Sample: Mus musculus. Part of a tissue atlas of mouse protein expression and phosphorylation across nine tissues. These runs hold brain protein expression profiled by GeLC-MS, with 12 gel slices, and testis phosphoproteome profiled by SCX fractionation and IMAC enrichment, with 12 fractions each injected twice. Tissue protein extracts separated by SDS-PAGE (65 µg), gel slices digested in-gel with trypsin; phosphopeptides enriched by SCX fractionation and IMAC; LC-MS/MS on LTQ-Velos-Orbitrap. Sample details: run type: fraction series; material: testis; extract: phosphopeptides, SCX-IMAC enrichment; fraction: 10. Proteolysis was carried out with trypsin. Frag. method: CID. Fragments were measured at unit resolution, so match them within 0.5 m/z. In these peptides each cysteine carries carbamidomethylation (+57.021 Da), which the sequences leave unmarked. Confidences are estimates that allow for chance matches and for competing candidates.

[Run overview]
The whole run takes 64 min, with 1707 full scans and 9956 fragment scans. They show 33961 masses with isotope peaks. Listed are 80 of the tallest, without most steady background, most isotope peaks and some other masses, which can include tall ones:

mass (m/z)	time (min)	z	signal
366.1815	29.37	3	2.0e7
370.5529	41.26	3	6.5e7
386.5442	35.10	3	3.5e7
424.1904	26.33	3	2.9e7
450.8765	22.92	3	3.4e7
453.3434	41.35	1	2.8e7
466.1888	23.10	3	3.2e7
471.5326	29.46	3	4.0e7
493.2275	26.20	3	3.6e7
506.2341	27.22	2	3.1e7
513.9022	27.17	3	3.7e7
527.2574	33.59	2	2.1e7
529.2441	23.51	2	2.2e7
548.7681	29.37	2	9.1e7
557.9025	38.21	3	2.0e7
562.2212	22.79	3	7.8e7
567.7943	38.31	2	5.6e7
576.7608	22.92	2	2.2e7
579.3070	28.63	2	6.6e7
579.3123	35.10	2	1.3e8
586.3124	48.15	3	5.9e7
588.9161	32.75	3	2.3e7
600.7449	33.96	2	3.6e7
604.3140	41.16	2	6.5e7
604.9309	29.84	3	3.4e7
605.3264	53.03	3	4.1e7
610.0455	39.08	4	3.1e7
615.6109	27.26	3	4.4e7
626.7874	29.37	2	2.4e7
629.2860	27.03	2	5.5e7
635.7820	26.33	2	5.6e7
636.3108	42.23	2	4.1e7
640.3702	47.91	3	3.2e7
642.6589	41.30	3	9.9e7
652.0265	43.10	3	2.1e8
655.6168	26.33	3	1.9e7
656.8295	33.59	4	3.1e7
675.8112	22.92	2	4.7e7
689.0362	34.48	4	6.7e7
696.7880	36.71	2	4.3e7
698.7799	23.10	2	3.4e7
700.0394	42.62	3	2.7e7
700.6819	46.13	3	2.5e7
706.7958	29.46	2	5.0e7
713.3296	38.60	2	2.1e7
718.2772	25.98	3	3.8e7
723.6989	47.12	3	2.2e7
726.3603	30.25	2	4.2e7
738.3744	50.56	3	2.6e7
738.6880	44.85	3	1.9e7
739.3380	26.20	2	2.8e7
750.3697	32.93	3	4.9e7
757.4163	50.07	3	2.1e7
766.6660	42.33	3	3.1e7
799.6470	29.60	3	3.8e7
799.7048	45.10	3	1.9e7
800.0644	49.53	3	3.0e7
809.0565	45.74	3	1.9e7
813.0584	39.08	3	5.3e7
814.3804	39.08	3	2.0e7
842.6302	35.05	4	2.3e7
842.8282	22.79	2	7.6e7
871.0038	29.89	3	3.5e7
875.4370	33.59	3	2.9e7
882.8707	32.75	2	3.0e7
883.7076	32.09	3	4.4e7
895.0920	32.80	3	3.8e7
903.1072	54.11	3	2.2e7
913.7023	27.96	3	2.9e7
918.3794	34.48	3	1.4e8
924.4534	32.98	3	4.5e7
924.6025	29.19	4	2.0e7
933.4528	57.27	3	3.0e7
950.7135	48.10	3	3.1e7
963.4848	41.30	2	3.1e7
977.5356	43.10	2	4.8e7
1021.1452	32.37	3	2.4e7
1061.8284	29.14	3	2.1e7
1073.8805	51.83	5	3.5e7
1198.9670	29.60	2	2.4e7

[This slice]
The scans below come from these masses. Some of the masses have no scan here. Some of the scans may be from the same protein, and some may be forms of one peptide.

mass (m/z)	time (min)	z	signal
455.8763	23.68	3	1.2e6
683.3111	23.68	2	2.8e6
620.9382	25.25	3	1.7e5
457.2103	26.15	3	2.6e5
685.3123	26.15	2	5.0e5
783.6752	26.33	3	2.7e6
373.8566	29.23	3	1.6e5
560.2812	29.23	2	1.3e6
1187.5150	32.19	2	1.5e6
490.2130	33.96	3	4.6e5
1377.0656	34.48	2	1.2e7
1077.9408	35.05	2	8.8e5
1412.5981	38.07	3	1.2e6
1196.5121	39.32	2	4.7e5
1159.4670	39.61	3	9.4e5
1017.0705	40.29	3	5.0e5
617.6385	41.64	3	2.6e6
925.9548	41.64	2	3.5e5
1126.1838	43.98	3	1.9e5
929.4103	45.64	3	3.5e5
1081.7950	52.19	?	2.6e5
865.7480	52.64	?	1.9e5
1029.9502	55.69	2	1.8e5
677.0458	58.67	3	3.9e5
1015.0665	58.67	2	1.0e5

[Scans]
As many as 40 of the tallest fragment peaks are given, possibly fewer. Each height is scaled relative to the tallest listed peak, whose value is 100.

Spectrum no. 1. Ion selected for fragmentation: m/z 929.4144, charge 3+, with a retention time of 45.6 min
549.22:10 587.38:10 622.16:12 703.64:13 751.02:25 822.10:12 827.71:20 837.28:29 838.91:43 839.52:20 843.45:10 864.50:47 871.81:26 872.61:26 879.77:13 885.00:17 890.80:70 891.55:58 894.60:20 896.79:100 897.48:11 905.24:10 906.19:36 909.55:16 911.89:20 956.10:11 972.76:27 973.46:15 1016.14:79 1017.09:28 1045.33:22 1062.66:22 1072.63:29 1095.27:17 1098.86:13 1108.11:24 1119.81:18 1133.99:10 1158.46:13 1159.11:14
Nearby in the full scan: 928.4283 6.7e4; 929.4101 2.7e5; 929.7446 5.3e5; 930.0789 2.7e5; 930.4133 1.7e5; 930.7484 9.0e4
Best hit: SS(ph)SETALSSLAGDDIVKDHEDTCIR
Reliability: 0.40
Competing matches: S(ph)SSETALSSLAGDDIVKDHEDTCIR, 0.30; SSS(ph)ETALSSLAGDDIVKDHEDTCIR, 0.25
The peaks do not settle the modification site.
Peak annotations (top candidate):
| m/z | ion |
|---|---|
| 549.22 | y4 |
| 1045.33 | y8 |
| 587.38 | y9++ |
| 751.02 | y12++ |
| 837.28 | y14++ |
| 972.76 | y17++ |
| 1016.14 | y18++ |
| 1072.63 | y19++ |
| 1108.11 | y20++ |
| 1158.46 | y21++ |
| 843.45 | b8 |
| 1119.81 | b21++ |
| 838.91 | b24-H3PO4+++ or y23-H2O+++ |
| 896.79 | precursor-H3PO4+++ |

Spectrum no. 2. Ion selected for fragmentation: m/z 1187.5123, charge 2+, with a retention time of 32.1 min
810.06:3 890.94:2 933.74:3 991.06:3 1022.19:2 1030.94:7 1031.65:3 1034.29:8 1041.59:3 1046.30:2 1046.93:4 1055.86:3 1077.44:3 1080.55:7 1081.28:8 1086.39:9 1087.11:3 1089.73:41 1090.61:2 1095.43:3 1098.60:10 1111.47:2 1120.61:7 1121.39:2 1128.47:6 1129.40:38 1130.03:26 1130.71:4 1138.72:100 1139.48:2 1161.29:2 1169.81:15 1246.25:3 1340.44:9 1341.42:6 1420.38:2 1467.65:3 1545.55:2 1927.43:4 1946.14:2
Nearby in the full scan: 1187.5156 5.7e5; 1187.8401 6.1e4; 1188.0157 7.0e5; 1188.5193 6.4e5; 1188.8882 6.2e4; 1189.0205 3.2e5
Best hit: SPERTEEVLSPDGS(ph)PSKS(ph)PSK
Reliability: 0.50
Competing matches: SPERTEEVLSPDGS(ph)PS(ph)KSPSK, 0.10; SPERTEEVLSPDGSPS(ph)KS(ph)PSK, 0.10; SPERTEEVLSPDGS(ph)PSKSPS(ph)K, 0.10
The peaks do not settle the modification site.
Peak annotations (top candidate):
| m/z | ion |
|---|---|
| 1034.29 | y9 |
| 1246.25 | y11 |
| 1545.55 | y14 |
| 1030.94 | y18++ |
| 1041.59 | b9 |
| 1128.47 | b10 |
| 1340.44 | b12 |
| 1086.39 | y19-H2O++ |
| 1111.47 | b10-NH3 |
| 1138.72 | precursor-H3PO4++ |
| 1341.42 | b12 isotope |

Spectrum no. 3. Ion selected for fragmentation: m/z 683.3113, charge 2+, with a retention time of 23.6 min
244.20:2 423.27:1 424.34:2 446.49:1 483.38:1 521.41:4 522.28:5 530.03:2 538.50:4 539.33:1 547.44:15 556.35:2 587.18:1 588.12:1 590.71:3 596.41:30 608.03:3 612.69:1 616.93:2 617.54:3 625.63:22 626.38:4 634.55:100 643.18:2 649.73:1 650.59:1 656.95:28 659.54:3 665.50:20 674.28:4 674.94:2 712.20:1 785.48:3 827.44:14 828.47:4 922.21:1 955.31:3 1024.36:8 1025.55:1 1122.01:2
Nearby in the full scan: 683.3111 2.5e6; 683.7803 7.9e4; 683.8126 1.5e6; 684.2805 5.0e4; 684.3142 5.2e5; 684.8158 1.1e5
Best hit: SSPGNLRDQS(ph)PK
Reliability: 0.99
Competing matches: -
Peak annotations:
| m/z | ion |
|---|---|
| 596.41 | y10++ |
| 827.44 | b8 |
| 955.31 | b9 |
| 522.28 | y4-NH3 |
| 547.44 | y10-H3PO4++ |
| 590.71 | y11-H3PO4++ |
| 1024.36 | b10-H3PO4 |
| 634.55 | precursor-H3PO4++ |
| 674.28 | precursor-H2O++ |
| 828.47 | b8 isotope |
| 1025.55 | b10-H3PO4 isotope |

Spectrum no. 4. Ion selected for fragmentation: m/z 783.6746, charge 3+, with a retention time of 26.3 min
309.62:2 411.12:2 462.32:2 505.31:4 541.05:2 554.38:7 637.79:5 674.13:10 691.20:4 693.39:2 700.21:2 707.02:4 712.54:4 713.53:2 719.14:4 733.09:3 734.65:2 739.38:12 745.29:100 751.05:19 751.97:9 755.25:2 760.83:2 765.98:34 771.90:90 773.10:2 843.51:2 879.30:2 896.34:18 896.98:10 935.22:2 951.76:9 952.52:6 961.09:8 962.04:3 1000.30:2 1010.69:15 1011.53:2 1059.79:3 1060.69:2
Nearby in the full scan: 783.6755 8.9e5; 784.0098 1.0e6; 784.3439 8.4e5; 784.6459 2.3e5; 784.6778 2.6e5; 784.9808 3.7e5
Best hit: ETVVESQSSQS(ph)PS(ph)PKRESAR
Reliability: 0.70
Competing matches: ETVVESQSSQS(ph)PSPKRES(ph)AR, 0.10; ETVVESQSSQSPS(ph)PKRES(ph)AR, 0.05
The peaks do not settle the modification site.
Peak annotations (top candidate):
| m/z | ion |
|---|---|
| 554.38 | y9++ |
| 637.79 | y10++ |
| 745.29 | y12++ |
| 896.34 | y15++ |
| 961.09 | y16++ |
| 674.13 | y17+++ |
| 505.31 | y9-H3PO4++ |
| 951.76 | y16-H2O++ |
| 411.12 | b4-H2O |
| 755.25 | b7-H2O |
| 1010.69 | y17++ or y8 |
| 751.05 | precursor-H3PO4+++ |

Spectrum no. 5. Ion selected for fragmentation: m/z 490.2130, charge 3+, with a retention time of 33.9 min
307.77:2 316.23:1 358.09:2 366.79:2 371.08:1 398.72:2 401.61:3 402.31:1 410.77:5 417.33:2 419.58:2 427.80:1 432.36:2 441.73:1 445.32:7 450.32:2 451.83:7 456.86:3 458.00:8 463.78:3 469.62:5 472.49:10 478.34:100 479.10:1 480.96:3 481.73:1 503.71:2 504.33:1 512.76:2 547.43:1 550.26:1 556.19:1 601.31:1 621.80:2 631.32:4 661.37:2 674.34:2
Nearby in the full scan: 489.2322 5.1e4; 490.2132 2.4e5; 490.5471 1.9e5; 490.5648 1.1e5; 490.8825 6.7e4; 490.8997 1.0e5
Best hit: FHS(ph)PSTTWSPNK
Reliability: 0.70
Competing matches: FHSPS(ph)TTWSPNK, 0.25; FHSPST(ph)TWSPNK, 0.05
The peaks do not settle the modification site.
Peak annotations (top candidate):
| m/z | ion |
|---|---|
| 445.32 | y4 |
| 631.32 | y5 |
| 463.78 | b8-H3PO4++ |

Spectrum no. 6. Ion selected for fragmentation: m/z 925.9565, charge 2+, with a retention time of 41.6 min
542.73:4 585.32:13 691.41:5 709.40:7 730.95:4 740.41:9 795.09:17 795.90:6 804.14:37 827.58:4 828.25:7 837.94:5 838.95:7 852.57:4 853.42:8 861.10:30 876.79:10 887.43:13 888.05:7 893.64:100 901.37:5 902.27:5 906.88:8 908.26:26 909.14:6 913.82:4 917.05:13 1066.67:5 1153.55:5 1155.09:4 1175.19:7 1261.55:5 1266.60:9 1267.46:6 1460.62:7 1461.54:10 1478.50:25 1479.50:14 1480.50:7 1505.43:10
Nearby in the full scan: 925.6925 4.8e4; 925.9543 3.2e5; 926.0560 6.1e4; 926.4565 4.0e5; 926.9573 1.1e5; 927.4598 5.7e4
Best hit: (ac)-SDKPDLSEVETFDKAK
Reliability: 0.99
Competing matches: -
Peak annotations:
| m/z | ion |
|---|---|
| 709.40 | y6 |
| 1066.67 | y9 |
| 1153.55 | y10 |
| 1266.60 | y11 |
| 1478.50 | y13 |
| 804.14 | y14++ |
| 585.32 | b5 |
| 1505.43 | b13 |
| 1460.62 | y13-H2O |
| 1461.54 | y13-NH3 |
| 730.95 | y13-H2O++ |
| 795.09 | y14-H2O++ |
| 917.05 | precursor-H2O++ |
| 1267.46 | y11 isotope |
| 1479.50 | y13 isotope |

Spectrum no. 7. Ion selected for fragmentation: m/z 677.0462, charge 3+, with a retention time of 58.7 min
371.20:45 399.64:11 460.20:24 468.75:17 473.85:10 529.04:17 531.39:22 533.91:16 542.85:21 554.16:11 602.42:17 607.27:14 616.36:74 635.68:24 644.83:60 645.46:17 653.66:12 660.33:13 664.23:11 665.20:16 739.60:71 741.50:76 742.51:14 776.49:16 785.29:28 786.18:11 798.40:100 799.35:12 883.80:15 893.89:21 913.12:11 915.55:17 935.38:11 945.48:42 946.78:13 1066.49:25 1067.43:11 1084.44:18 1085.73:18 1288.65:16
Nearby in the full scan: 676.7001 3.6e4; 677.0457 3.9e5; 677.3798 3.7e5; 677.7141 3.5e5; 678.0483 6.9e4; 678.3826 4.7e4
Best hit: EAGFLRPVTIFGPIADVAR
Reliability: 0.90
Competing matches: -
Peak annotations:
| m/z | ion |
|---|---|
| 460.20 | y4 |
| 531.39 | y5 |
| 741.50 | y7 |
| 371.20 | y7++ |
| 798.40 | y8 |
| 399.64 | y8++ |
| 945.48 | y9 |
| 1084.44 | b10 |
| 542.85 | b10++ |
| 616.36 | b11++ |
| 1288.65 | b12 |
| 644.83 | b12++ |
| 785.29 | b15++ |
| 1066.49 | b10-H2O |
| 533.91 | b10-H2O++ |
| 607.27 | b11-H2O++ |
| 776.49 | b15-H2O++ |
| 742.51 | y7 isotope |
| 799.35 | y8 isotope |
| 1067.43 | b10-H2O isotope |

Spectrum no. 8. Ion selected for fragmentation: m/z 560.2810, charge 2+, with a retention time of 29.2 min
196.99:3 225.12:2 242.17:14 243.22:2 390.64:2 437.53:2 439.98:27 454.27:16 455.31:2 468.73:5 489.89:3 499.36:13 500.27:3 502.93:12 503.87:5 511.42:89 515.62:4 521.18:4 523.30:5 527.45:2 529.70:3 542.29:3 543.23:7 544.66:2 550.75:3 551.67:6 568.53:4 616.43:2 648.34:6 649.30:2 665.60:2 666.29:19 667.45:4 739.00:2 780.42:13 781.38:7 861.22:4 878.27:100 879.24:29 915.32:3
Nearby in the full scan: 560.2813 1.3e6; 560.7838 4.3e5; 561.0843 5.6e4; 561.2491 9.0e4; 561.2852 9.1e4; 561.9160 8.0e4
Best hit: LKPDS(ph)PLNR
Reliability: 0.99
Competing matches: -
Peak annotations:
| m/z | ion |
|---|---|
| 499.36 | y4 |
| 666.29 | y5 |
| 878.27 | y7 |
| 439.98 | y7++ |
| 242.17 | b2 |
| 454.27 | b4 |
| 648.34 | y5-H2O |
| 780.42 | y7-H3PO4 |
| 225.12 | b2-NH3 |
| 523.30 | b5-H3PO4 |
| 511.42 | precursor-H3PO4++ |
| 455.31 | b4 isotope |
| 500.27 | y4 isotope |
| 667.45 | y5 isotope |
| 879.24 | y7 isotope |

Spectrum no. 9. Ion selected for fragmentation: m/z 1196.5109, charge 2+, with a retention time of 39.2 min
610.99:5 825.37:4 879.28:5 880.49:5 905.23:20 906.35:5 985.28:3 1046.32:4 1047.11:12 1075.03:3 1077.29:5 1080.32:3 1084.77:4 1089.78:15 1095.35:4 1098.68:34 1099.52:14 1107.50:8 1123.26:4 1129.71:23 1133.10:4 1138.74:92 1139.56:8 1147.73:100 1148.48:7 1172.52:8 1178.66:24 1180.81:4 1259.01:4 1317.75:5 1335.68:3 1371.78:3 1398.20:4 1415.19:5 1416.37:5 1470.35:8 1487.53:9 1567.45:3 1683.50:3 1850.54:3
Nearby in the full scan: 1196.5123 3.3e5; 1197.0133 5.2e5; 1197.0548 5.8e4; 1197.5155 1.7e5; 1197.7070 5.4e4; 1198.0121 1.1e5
Best hit: (pyro)-QGGRCS(ph)PVPGLSSS(ph)PSGSPLHGK
Reliability: 0.35
Competing matches: (pyro)-QGGRCS(ph)PVPGLSSSPSGS(ph)PLHGK, 0.35; (pyro)-QGGRCS(ph)PVPGLSSSPS(ph)GSPLHGK, 0.05
The peaks do not settle the modification site.
Peak annotations (top candidate):
| m/z | ion |
|---|---|
| 879.28 | y9 |
| 1046.32 | y10 |
| 1487.53 | y15 |
| 1850.54 | y18 |
| 905.23 | b8 |
| 1172.52 | b11 |
| 610.99 | b6-H3PO4 |
| 985.28 | b9-NH3 |
| 1147.73 | precursor-H3PO4++ |
| 906.35 | b8 isotope |

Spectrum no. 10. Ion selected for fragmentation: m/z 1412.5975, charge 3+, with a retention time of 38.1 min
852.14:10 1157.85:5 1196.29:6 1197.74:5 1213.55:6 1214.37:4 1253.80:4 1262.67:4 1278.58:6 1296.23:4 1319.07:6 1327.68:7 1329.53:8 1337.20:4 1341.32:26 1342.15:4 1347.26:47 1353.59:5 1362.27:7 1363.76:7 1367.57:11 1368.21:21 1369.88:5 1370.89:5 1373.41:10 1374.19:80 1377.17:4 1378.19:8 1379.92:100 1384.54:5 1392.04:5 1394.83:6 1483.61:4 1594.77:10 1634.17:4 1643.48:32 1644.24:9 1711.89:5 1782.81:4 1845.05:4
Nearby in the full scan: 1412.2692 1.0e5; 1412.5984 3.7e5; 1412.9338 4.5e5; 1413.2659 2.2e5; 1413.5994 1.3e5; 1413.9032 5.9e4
Best hit: NTADHDES(ph)PPRT(ph)PTGNAPSSESDIDISSPNVSHDESIAK via the M+1 peak
Reliability: 0.30
Competing matches: NTADHDES(ph)PPRTPTGNAPSS(ph)ESDIDISSPNVSHDESIAK via the M+1 peak, 0.10; NTADHDES(ph)PPRTPT(ph)GNAPSSESDIDISSPNVSHDESIAK via the M+1 peak, 0.05; NTADHDES(ph)PPRTPTGNAPS(ph)SESDIDISSPNVSHDESIAK via the M+1 peak, 0.05
The peaks do not settle the modification site.
Peak annotations (top candidate):
| m/z | ion |
|---|---|
| 1483.61 | y14 |
| 1711.89 | y16 |
| 1157.85 | y22++ |
| 1329.53 | y26++ |
| 1594.77 | y30++ |
| 1643.48 | y31++ |
| 1374.19 | y38+++ |
| 1262.67 | b23++ |
| 1319.07 | b24++ |
| 1845.05 | b34++ |
| 1353.59 | y13-NH3 |
| 852.14 | b8-H3PO4 |
| 1213.55 | b23-H3PO4++ |
| 1327.68 | b25-H3PO4++ |
| 1367.57 | b25-H2O++ |
| 1384.54 | b26-H3PO4++ |
| 1197.74 | b34-H3PO4+++ |
| 1379.92 | precursor-H3PO4+++ |

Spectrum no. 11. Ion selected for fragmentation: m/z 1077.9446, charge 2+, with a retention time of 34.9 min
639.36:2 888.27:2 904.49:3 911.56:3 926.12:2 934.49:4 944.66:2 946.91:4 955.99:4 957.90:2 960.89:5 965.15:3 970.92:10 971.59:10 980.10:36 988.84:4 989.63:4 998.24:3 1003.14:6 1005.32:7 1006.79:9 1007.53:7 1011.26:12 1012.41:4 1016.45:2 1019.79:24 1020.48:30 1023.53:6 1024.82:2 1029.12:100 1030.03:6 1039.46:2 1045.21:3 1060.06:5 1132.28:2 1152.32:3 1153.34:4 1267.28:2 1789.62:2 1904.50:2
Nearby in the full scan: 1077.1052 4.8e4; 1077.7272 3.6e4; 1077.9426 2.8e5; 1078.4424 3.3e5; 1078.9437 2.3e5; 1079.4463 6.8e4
Best hit: HLS(ph)S(ph)TSDDEPLSSVNHAAK
Reliability: 0.25
Competing matches: HLS(ph)STS(ph)DDEPLSSVNHAAK, 0.20; HLSS(ph)TS(ph)DDEPLSSVNHAAK, 0.15; HLS(ph)ST(ph)SDDEPLSSVNHAAK, 0.10
The peaks do not settle the modification site.
Peak annotations (top candidate):
| m/z | ion |
|---|---|
| 639.36 | y6 |
| 1023.53 | y10 |
| 888.27 | b7 |
| 1003.14 | b8 |
| 1132.28 | b9 |
| 955.99 | b18-H3PO4++ |
| 1029.12 | precursor-H3PO4++ |

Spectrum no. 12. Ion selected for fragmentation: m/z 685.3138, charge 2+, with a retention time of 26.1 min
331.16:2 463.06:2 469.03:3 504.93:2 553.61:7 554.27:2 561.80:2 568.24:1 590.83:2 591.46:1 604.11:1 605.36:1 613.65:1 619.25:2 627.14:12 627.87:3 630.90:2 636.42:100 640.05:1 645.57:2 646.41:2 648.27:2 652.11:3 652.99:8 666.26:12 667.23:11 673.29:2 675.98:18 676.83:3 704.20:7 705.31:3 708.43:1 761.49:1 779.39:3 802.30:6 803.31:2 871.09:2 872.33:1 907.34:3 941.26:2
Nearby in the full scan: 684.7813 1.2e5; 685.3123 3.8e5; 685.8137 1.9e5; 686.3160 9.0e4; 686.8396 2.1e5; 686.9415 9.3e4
Best hit: SCSQKLPAS(ph)PSK
Reliability: 0.95
Competing matches: -
Peak annotations:
| m/z | ion |
|---|---|
| 666.26 | y6 |
| 779.39 | y7 |
| 907.34 | y8 |
| 561.80 | y10++ |
| 704.20 | b6 |
| 568.24 | y6-H3PO4 |
| 648.27 | y6-H2O |
| 941.26 | b9-H3PO4 |
| 636.42 | precursor-H3PO4++ |
| 675.98 | precursor-H2O++ |
| 705.31 | b6 isotope |

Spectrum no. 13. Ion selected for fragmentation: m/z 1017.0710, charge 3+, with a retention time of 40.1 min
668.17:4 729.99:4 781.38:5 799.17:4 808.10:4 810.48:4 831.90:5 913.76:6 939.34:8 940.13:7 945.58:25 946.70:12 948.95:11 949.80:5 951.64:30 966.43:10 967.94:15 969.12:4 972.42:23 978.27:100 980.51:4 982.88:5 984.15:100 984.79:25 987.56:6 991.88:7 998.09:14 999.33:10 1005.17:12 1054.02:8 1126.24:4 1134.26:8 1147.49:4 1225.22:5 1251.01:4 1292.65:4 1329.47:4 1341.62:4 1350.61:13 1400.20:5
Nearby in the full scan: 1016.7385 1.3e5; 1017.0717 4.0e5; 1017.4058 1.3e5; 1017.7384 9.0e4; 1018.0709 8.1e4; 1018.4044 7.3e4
Best hit: LHNENAEMDS(ph)DSS(ph)SSGTETDLHGSLRV via the M+1 peak
Reliability: 0.15
Competing matches: LHNENAEMDS(ph)DS(ph)SSSGTETDLHGSLRV via the M+1 peak, 0.10; LHNENAEMDS(ph)DSSSS(ph)GTETDLHGSLRV via the M+1 peak, 0.10; LHNENAEMDS(ph)DSSS(ph)SGTETDLHGSLRV via the M+1 peak, 0.05
The peaks do not settle the modification site.
Peak annotations (top candidate):
| m/z | ion |
|---|---|
| 781.38 | y7 |
| 729.99 | y14++ |
| 998.09 | y18++ |
| 939.34 | b8 |
| 1134.26 | b20++ |
| 980.51 | y9-NH3 |
| 948.95 | y18-H3PO4++ |
| 1350.61 | y25-H3PO4++ |
| 984.15 | precursor-H3PO4+++ |

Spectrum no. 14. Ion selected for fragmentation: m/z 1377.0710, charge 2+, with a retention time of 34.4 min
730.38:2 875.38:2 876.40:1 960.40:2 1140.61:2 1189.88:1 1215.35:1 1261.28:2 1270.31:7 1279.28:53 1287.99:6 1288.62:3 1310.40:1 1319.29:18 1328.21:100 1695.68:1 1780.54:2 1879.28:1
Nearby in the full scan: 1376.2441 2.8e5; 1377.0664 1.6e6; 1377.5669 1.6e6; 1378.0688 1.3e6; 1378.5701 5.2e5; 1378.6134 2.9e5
Best hit: FIDKDQQPS(ph)GS(ph)EGEDDDAEAALKK
Reliability: 0.60
Competing matches: -
Peak annotations:
| m/z | ion |
|---|---|
| 960.40 | y9 |
| 875.38 | b7 |
| 1780.54 | y17-H3PO4 |
| 1140.61 | y21-H3PO4++ |
| 1695.68 | b15-H3PO4 |
| 1328.21 | precursor-H3PO4++ |
| 876.40 | b7 isotope |

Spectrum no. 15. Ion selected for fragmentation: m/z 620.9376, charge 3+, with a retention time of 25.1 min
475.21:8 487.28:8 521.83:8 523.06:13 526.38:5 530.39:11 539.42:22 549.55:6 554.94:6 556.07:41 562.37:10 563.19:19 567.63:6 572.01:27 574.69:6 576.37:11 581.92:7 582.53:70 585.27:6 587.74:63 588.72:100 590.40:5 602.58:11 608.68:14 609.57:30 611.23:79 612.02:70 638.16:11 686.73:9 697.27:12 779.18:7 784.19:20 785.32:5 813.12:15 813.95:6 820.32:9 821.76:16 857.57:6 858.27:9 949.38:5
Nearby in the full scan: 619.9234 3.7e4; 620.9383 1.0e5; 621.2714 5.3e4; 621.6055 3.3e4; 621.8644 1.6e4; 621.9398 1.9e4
Best hit: AFKESEQEQSS(ph)PQSAK
Reliability: 0.95
Competing matches: -
Peak annotations:
| m/z | ion |
|---|---|
| 697.27 | y6 |
| 784.19 | y7 |
| 585.27 | y10++ |
| 821.76 | y14++ |
| 563.19 | b5 |
| 820.32 | b7 |
| 949.38 | b8 |
| 475.21 | b8++ |
| 539.42 | b9++ |
| 582.53 | b10++ |
| 858.27 | b15++ |
| 576.37 | y10-H2O++ |
| 530.39 | b9-H2O++ or y5 |
| 588.72 | precursor-H3PO4+++ |
| 785.32 | y7 isotope |

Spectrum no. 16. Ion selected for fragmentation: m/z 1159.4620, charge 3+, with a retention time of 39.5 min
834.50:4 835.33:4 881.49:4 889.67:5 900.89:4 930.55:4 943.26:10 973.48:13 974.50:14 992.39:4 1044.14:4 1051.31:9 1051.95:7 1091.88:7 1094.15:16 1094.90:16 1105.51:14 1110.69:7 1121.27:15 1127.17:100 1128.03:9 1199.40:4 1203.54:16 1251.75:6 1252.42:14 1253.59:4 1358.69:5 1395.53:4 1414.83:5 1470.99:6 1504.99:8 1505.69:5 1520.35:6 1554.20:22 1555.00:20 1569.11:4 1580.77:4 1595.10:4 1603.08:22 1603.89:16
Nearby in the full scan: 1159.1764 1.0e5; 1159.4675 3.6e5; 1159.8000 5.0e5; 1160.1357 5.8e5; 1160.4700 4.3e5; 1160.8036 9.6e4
Best hit: VQIPVSHPDPEPVS(ph)DNEDDS(ph)YDEEVHDPR
Reliability: 0.65
Competing matches: VQIPVSHPDPEPVSDNEDDS(ph)Y(ph)DEEVHDPR, 0.15; VQIPVSHPDPEPVS(ph)DNEDDSY(ph)DEEVHDPR, 0.10
The peaks do not settle the modification site.
Peak annotations (top candidate):
| m/z | ion |
|---|---|
| 881.49 | y7 |
| 1252.42 | y20++ |
| 1358.69 | y22++ |
| 1520.35 | y25++ |
| 973.48 | b9 |
| 1395.53 | b13 |
| 992.39 | y16-H3PO4++ |
| 1203.54 | y20-H3PO4++ |
| 1051.31 | y27-H3PO4+++ |
| 1110.69 | b20-H3PO4++ |
| 1554.20 | b27-H3PO4++ |
| 1603.08 | b27++ or b28-H3PO4++ |
| 1127.17 | precursor-H3PO4+++ |

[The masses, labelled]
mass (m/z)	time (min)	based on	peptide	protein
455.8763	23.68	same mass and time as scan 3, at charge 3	SSPGNLRDQS(ph)PK	Ppp1r18
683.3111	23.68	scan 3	SSPGNLRDQS(ph)PK	Ppp1r18
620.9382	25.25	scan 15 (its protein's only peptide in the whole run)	AFKESEQEQSS(ph)PQSAK	Lrrc42 (rests on one peptide)
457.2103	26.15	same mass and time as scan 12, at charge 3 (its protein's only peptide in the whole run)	SCSQKLPAS(ph)PSK	Zglp1 (rests on one peptide)
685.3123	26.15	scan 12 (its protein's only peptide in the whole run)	SCSQKLPAS(ph)PSK	Zglp1 (rests on one peptide)
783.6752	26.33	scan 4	ETVVESQSSQS(ph)PS(ph)PKRESAR (site uncertain)	Scaf11
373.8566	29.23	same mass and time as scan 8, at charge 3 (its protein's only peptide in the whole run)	LKPDS(ph)PLNR	Rfx2 (rests on one peptide)
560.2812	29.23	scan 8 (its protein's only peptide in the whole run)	LKPDS(ph)PLNR	Rfx2 (rests on one peptide)
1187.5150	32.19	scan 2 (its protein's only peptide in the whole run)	SPERTEEVLSPDGS(ph)PSKS(ph)PSK (only a guess)	Add3, if the peptide is right (rests on one peptide)
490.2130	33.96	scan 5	FHS(ph)PSTTWSPNK (site uncertain)	Scaf11
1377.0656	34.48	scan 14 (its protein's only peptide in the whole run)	FIDKDQQPS(ph)GS(ph)EGEDDDAEAALKK (uncertain)	Thumpd1, if the peptide is right (rests on one peptide)
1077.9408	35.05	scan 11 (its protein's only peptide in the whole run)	HLS(ph)S(ph)TSDDEPLSSVNHAAK (only a guess)	Cmtr1, if the peptide is right (rests on one peptide)
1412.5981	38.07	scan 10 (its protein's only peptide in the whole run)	NTADHDES(ph)PPRT(ph)PTGNAPSSESDIDISSPNVSHDESIAK via the M+1 peak (only a guess)	Kat7, if the peptide is right (rests on one peptide)
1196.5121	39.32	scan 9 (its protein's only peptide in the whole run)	(pyro)-QGGRCS(ph)PVPGLSSS(ph)PSGSPLHGK (only a guess)	Bcas3, if the peptide is right (rests on one peptide)
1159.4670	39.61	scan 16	VQIPVSHPDPEPVS(ph)DNEDDS(ph)YDEEVHDPR (site uncertain)	Tjp1
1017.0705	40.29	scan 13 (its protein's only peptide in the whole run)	LHNENAEMDS(ph)DSS(ph)SSGTETDLHGSLRV via the M+1 peak (only a guess)	Ube2z, if the peptide is right (rests on one peptide)
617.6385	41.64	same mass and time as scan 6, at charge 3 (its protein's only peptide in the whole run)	(ac)-SDKPDLSEVETFDKAK	Tmsb15l (rests on one peptide)
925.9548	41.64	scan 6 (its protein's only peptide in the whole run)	(ac)-SDKPDLSEVETFDKAK	Tmsb15l (rests on one peptide)
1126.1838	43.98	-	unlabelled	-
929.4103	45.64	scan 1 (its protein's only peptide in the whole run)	SS(ph)SETALSSLAGDDIVKDHEDTCIR (site uncertain)	Cdr2 (rests on one peptide)
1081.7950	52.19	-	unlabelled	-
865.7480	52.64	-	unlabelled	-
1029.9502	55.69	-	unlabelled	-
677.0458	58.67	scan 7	EAGFLRPVTIFGPIADVAR	Tjp1
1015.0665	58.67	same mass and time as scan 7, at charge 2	EAGFLRPVTIFGPIADVAR	Tjp1

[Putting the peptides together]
- Scans 4 and 5: 2 peptides of MKIAA3013 protein (Scaf11, Q6ZPE9). These scans cover residues 846-857 and 874-893 of its 1461 residues.
- Scans 7 and 16: 2 peptides of Tight junction protein 1 (Tjp1, P39447). These scans cover residues 112-140 and 640-658 of its 1745 residues.